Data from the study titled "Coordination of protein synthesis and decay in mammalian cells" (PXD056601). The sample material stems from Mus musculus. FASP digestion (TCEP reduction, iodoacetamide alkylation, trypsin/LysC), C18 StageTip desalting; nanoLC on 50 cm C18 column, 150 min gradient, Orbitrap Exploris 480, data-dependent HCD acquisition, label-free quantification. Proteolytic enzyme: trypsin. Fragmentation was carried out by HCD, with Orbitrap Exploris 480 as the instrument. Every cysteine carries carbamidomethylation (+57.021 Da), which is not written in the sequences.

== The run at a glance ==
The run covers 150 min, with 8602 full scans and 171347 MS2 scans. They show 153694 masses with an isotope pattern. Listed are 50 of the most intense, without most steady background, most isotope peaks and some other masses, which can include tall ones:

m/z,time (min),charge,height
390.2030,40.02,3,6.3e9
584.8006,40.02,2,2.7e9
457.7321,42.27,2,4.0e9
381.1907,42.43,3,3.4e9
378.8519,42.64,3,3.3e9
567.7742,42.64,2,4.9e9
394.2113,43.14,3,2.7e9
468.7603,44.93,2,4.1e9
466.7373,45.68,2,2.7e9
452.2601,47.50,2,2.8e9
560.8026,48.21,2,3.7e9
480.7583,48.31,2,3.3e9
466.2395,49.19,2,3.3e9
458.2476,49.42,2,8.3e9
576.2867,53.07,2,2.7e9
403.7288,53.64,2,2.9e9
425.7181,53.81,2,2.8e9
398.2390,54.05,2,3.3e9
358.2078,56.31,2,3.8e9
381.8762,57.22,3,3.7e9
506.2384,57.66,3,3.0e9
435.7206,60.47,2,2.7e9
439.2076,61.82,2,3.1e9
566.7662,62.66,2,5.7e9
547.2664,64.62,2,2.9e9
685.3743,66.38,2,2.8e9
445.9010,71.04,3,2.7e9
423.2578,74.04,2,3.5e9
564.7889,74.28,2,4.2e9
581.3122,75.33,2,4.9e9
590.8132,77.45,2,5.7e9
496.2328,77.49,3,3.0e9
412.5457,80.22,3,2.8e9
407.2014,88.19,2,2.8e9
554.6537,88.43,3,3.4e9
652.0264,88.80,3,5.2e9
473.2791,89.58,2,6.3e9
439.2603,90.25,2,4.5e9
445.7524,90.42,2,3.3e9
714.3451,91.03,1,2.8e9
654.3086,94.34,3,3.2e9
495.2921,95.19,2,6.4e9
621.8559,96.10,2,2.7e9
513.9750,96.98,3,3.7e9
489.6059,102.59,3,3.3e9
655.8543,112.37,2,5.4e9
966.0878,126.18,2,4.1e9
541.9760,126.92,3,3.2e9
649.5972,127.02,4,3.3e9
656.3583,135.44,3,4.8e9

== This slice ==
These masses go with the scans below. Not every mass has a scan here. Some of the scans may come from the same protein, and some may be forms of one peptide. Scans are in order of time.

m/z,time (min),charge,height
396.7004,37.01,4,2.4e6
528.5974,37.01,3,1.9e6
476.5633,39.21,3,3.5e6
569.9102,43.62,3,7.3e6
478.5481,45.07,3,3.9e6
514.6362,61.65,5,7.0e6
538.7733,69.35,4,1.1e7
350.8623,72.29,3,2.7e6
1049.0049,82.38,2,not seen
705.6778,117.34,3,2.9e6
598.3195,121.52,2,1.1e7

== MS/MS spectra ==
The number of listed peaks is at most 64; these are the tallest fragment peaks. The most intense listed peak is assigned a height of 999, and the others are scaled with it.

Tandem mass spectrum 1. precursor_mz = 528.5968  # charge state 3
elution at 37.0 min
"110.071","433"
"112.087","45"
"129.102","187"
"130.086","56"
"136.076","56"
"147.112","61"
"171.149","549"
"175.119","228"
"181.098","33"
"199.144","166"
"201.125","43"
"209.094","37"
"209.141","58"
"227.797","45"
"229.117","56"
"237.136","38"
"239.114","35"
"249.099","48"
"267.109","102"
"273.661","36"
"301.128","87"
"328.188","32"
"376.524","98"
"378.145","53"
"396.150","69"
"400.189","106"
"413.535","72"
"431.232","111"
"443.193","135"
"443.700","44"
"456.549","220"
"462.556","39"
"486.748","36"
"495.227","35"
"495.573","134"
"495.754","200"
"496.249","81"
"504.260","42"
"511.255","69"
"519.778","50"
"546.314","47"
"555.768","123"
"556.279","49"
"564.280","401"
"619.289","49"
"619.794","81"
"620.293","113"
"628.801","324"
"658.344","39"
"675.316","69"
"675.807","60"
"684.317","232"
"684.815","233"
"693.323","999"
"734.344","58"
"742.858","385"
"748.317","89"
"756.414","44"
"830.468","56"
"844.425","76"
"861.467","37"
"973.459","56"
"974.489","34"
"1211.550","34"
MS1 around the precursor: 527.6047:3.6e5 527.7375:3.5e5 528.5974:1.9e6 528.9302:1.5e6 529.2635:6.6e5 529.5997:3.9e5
Candidates, best first:
1. VVEEHESVEQSRR [very strong]
Source protein: Ubiquitin carboxyl-terminal hydrolase 32 (Usp32, F8VPZ3)
Matched peaks: y1 (175.119); y4 (546.314); y4²⁺ (273.661); y7 (861.467); y7²⁺ (431.232); y8²⁺ (495.754); y9²⁺ (564.280); y10²⁺ (628.801); y11²⁺ (693.323); y11³⁺ (462.556); y12²⁺ (742.858); y12³⁺ (495.573); b2 (199.144); b3 (328.188); y6-H2O (756.414); y7-NH3 (844.425); y8-NH3 (973.459); y8-H2O²⁺ (486.748); y9-NH3²⁺ (555.768); y10-H2O²⁺ (619.794); y10-NH3²⁺ (620.293); y11-H2O²⁺ (684.317); y11-NH3²⁺ (684.815); y12-NH3²⁺ (734.344); a2 (171.149); int. VE-CO (201.125); int. VE (229.117); int. EH-CO (239.114); int. EH-H2O (249.099); int. EH (267.109); int. EEH (396.150); Imm-H (110.071); Imm-R-NH3 (112.087)

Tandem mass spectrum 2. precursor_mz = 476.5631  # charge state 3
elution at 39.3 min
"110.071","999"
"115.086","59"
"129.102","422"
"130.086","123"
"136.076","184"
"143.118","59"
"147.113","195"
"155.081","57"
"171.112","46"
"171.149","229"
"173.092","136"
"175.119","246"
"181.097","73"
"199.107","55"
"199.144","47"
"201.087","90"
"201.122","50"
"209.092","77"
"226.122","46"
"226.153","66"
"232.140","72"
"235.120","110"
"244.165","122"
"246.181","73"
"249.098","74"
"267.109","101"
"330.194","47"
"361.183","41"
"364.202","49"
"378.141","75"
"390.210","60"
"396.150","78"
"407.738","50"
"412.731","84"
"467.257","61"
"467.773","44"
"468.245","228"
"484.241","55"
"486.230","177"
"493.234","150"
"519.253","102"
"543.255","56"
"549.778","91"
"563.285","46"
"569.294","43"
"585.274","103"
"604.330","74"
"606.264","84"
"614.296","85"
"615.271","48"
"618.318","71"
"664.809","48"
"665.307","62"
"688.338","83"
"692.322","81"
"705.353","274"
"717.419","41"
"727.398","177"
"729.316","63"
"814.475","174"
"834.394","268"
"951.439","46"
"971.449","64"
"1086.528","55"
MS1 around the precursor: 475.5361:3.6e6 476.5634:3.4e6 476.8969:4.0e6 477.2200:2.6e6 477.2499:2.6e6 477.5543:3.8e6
Relative to scan 1, this peptide measures about 156.10 Da lighter. The peaks in common include scan 1's b2 and y1. Shifted by that mass, divided by the ion's charge: scan 1's y4 to 390.210 (y3 here), y7 to 705.353 (y6 here), y9²⁺ to 486.230 (y8²⁺ here), y11²⁺ to 615.271 (y10²⁺ here), y12²⁺ to 664.809 (y11²⁺ here).
Candidates, best first:
1. VVEEHESVEQSR [very strong]
Source protein: Ubiquitin carboxyl-terminal hydrolase 32 (Usp32, F8VPZ3)
Matched peaks: y1 (175.119); y3 (390.210); y4 (519.253); y5 (618.318); y6 (705.353); y7 (834.394); y8 (971.449); y8²⁺ (486.230); y10²⁺ (615.271); y11²⁺ (664.809); b2 (199.144); y10-H2O²⁺ (606.264); a2 (171.149); int. EEH-H2O (378.141); int. EEH (396.150); Imm-H (110.071); y11²⁺ 13C (665.307)

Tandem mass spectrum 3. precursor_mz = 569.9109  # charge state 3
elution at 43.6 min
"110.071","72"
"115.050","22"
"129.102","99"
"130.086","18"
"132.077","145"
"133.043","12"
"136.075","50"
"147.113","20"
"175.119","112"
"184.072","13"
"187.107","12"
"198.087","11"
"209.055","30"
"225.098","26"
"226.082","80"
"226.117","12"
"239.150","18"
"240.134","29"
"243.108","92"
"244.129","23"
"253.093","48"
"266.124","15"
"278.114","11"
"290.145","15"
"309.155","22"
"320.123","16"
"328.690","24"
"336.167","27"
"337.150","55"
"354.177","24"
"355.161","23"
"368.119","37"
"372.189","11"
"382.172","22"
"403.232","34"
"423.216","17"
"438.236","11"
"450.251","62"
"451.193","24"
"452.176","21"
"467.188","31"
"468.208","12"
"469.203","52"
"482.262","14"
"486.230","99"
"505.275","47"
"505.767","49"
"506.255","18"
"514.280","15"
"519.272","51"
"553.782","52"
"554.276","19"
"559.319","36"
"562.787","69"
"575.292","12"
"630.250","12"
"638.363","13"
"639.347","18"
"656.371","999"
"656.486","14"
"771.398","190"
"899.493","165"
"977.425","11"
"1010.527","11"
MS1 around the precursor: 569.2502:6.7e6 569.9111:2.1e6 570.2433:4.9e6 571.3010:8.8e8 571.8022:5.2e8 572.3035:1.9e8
Candidates, best first:
1. DHDVYTGNCAHYQK [strong]
Source protein: Angiopoietin-related protein 2 (Angptl2, Q9R045)
Matched peaks: y1 (147.113); y3 (438.236); y4 (575.292); y8 (977.425); b2 (253.093); b3 (368.119); b4 (467.188); b5 (630.250); y1-H2O (129.102); y1-NH3 (130.086); a2 (225.098); Imm-H (110.071); Imm-C(cam) (133.043); Imm-Y (136.075)

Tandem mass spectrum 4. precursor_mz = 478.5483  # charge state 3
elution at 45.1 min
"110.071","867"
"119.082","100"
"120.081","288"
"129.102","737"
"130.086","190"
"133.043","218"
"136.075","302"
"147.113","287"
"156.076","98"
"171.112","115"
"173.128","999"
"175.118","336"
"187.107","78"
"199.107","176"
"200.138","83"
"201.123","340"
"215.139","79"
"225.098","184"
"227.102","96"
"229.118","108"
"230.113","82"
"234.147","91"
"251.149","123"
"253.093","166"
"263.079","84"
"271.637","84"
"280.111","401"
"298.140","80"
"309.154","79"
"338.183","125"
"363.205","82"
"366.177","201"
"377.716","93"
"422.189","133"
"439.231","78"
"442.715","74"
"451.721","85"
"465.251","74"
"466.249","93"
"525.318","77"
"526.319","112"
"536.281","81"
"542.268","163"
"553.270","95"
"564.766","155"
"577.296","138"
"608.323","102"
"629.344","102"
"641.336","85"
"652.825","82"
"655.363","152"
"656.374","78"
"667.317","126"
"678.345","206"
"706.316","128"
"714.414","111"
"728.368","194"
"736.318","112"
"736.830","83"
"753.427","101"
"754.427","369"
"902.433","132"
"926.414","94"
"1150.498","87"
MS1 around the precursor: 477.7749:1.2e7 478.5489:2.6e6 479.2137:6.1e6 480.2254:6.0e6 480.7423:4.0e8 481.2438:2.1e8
Candidates, best first:
1. IECESPNNDLSR [weak]
Source protein: Phospholipid-transporting ATPase VD (Atp10d, Q8K2X1), if the peptide is right
Matched peaks: y1 (175.118); y8 (902.433); y8²⁺ (451.721); y8-H2O²⁺ (442.715); a2 (215.139); Imm-C(cam) (133.043)

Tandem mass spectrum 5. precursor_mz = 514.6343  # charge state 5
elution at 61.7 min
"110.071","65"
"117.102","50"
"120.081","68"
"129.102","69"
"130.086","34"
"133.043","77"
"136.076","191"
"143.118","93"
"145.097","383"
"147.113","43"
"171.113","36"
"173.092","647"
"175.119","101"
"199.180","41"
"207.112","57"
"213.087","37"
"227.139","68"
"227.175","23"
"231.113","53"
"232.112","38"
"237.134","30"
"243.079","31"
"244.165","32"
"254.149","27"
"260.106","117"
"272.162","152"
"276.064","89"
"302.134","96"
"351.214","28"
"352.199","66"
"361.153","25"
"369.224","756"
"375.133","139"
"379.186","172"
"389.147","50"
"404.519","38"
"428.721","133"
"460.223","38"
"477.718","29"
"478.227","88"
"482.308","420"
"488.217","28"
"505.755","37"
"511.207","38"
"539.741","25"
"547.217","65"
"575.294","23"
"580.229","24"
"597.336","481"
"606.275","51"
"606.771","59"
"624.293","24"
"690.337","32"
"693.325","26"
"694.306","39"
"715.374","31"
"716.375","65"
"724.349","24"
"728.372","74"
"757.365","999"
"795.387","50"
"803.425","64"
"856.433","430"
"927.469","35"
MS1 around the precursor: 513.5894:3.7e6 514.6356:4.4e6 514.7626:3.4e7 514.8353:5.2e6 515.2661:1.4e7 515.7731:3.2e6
Candidates, best first:
1. QFTTLDRDHDVYTGNCAHYQK [weak]
Source protein: Angiopoietin-related protein 2 (Angptl2, Q9R045), if the peptide is right
Matched peaks: y1 (147.113); y4 (575.294); y9²⁺ (539.741); b4 (478.227); y1-H2O (129.102); y1-NH3 (130.086); b4-H2O (460.223); b10-H2O²⁺ (606.275); b10-NH3²⁺ (606.771); Imm-H (110.071); Imm-F (120.081); Imm-C(cam) (133.043); Imm-Y (136.076)
Probable second peptide in the scan: TAVCDIPPR [z=2] - b2 (173.092); y1 (175.119); b3 (272.162); y3 (369.224); y4 (482.308); b5 (547.217); y5 (597.336); y6 (757.365); y7 (856.433); y8 (927.469)

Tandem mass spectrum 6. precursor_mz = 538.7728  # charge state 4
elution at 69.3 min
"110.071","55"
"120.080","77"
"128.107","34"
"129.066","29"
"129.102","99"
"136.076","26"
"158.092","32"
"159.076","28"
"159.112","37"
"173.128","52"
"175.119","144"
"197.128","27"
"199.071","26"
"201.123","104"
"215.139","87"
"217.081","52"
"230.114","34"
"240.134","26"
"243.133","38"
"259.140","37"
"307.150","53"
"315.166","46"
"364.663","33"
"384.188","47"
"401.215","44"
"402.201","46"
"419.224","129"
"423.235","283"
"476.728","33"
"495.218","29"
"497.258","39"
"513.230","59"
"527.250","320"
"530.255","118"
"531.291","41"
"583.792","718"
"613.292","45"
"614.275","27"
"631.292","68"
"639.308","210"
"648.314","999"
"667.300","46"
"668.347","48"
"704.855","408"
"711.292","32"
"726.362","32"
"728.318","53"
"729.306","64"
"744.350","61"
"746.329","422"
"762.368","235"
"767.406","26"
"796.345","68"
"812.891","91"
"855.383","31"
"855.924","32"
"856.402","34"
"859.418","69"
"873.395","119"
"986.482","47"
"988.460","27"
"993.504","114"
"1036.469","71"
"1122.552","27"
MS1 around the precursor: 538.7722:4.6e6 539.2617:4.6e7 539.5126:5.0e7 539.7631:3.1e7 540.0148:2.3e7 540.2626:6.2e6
Candidates, best first:
1. VTGAICVNSKEPEVHLENR [strong]
Source protein: Angiopoietin-related protein 2 (Angptl2, Q9R045)
Matched peaks: y1 (175.119); y4 (531.291); y5 (668.347); y6 (767.406); y8 (993.504); y8²⁺ (497.258); y9 (1122.552); y12²⁺ (726.362); y14²⁺ (855.924); b2 (201.123); y1-NH3 (158.092); b3-H2O (240.134); a2 (173.128); Imm-H (110.071)
Probable second peptide in the scan: KGESQTDIEITREEDFTR [z=4] - b3 (315.166); b4 (402.201); y3 (423.235); b5 (530.255); y5 (667.300); b7 (746.329); y6 (796.345); b8 (859.418); b9 (988.460)

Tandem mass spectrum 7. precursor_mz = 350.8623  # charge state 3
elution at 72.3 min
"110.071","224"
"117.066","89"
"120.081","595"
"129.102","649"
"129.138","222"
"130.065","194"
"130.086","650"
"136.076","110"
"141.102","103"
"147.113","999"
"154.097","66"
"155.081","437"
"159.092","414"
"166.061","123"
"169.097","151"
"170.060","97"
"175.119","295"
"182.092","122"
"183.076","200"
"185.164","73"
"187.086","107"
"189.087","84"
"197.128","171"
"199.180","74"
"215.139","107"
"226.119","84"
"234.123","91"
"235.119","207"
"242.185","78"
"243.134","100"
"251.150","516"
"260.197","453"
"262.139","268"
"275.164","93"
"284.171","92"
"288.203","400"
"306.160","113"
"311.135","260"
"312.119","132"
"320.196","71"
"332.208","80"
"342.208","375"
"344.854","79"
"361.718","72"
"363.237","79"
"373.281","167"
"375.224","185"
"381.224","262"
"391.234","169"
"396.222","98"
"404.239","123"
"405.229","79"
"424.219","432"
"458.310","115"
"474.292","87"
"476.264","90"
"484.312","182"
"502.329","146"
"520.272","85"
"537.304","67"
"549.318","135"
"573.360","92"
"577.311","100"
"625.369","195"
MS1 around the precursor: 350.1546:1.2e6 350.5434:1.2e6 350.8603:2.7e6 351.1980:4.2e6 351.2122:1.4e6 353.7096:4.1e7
Candidates, best first:
1. SGPALPFPHK [moderate]
2. EIGYPVMIK picked at isotope +1 [very weak]
More than one sequence is compatible with the scan.
Source protein: Nuclear factor related to kappa-B-binding protein (Nfrkb, Q6PIJ4), if the peptide is right
Matched peaks (first sequence): y1 (147.113); y2 (284.171); y3 (381.224); y7²⁺ (405.229); y1-H2O (129.102); y1-NH3 (130.086); a2 (117.066); p-H2O³⁺ (344.854); int. GPA (226.119); Imm-H (110.071); Imm-F (120.081)

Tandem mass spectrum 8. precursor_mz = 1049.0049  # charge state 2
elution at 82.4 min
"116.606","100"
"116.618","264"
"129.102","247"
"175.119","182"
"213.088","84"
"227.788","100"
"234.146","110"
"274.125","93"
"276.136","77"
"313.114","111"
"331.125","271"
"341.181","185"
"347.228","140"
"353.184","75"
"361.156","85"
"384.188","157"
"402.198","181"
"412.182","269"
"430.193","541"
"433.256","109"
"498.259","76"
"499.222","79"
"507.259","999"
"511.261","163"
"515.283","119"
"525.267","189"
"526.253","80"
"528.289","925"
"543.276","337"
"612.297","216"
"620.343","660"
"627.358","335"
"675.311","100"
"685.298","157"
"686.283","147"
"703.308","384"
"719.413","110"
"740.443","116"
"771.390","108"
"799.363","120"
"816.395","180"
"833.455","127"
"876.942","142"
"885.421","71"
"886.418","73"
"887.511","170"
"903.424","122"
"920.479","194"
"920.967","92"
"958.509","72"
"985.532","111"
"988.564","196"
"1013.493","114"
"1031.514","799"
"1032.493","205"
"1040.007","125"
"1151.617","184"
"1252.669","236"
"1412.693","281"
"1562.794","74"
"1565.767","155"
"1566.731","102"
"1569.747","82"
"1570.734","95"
Candidates, best first:
1. AGESPDKCTYTFIVPQQR [very strong]
Source protein: Angiopoietin-related protein 2 (Angptl2, Q9R045)
Matched peaks: y1 (175.119); y4 (528.289); y5 (627.358); y6 (740.443); y7 (887.511); y8 (988.564); y9 (1151.617); y10 (1252.669); y11 (1412.693); y14²⁺ (876.942); y17²⁺ (1013.493); b14 (1569.747); y4-NH3 (511.261); p-H2O²⁺ (1040.007); int. PDK (341.181); int. YTFI (525.267)

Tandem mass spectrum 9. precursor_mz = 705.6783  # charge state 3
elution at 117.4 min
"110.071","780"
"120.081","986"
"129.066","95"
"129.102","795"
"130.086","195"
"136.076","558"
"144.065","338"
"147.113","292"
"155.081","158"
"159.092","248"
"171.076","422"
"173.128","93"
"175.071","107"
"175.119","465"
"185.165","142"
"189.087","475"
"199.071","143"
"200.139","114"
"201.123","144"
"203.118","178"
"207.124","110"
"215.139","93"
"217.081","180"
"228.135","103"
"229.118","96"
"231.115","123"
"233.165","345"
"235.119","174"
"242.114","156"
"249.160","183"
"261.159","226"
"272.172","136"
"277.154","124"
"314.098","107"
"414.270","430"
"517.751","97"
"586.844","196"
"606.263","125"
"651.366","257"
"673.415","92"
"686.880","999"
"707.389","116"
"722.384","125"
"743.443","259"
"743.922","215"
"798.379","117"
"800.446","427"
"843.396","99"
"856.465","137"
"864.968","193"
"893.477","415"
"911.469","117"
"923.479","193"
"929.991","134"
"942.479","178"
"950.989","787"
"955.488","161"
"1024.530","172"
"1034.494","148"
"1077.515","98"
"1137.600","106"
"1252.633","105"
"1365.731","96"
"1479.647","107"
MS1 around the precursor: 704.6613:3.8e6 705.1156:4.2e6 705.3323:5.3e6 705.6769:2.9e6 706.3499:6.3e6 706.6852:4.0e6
Candidates, best first:
1. IFYLVADSEEDMNKWVR [strong]
Source protein: GRB2-associated-binding protein 1 (Gab1, Q9QYY0)
Matched peaks: y1 (175.119); y8 (1077.515); y12 (1479.647); b2 (261.159); a2 (233.165); Imm-F (120.081); Imm-Y (136.076); Imm-W (159.092)

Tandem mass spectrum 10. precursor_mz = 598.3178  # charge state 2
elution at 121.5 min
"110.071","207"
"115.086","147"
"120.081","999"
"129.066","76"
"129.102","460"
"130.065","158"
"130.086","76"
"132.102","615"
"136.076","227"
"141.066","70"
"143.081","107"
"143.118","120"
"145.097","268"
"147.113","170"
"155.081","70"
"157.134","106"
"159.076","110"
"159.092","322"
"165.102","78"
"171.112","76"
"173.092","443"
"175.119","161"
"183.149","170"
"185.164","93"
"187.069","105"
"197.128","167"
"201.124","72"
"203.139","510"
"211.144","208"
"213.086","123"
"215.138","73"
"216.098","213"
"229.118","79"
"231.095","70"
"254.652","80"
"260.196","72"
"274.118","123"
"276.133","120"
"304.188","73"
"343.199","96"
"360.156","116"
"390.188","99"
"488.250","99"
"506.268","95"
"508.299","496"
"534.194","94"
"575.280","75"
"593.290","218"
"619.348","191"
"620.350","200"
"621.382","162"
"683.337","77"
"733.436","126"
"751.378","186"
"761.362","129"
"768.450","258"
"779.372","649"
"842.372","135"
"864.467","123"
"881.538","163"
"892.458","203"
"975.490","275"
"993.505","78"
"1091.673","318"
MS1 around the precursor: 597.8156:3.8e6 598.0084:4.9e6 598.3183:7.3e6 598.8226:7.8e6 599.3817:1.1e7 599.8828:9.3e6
Candidates, best first:
1. KVDYSWLTAL [very strong]
Source protein: WD repeat-containing protein 75 (Wdr75, Q3U821)
Matched peaks: y1 (132.102); y2 (203.139); y3 (304.188); b3 (343.199); b4 (506.268); b5 (593.290); b6 (779.372); b6²⁺ (390.188); b7 (892.458); b8 (993.505); b2-NH3 (211.144); b4-H2O (488.250); b5-H2O (575.280); b6-H2O (761.362); b8-H2O (975.490); a6 (751.378); a7 (864.467); Imm-Y (136.076); Imm-W (159.092)

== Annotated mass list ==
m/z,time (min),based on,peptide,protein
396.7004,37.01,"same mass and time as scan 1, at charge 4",VVEEHESVEQSRR,Usp32
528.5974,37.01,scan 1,VVEEHESVEQSRR,Usp32
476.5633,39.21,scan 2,VVEEHESVEQSR,Usp32
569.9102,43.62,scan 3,DHDVYTGNCAHYQK,Angptl2
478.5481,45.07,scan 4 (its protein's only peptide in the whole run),IECESPNNDLSR (uncertain),"Atp10d, if the peptide is right (rests on one peptide)"
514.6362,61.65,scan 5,QFTTLDRDHDVYTGNCAHYQK (uncertain),"Angptl2, if the peptide is right"
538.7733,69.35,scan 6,VTGAICVNSKEPEVHLENR,Angptl2
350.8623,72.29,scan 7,SGPALPFPHK (uncertain),"Nfrkb, if the peptide is right"
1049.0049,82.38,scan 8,AGESPDKCTYTFIVPQQR,Angptl2
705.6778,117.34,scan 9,IFYLVADSEEDMNKWVR,Gab1
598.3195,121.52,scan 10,KVDYSWLTAL,Wdr75

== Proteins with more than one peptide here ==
- Scans 1 and 2: 2 peptides of Ubiquitin carboxyl-terminal hydrolase 32 (Usp32, F8VPZ3). These scans cover residues 1215-1227 of its 1604 residues.
- Scans 3, 6 and 8: 3 peptides of Angiopoietin-related protein 2 (Angptl2, Q9R045). These scans cover residues 47-83 and 422-435 of its 493 residues. Scan 5 may belong here too.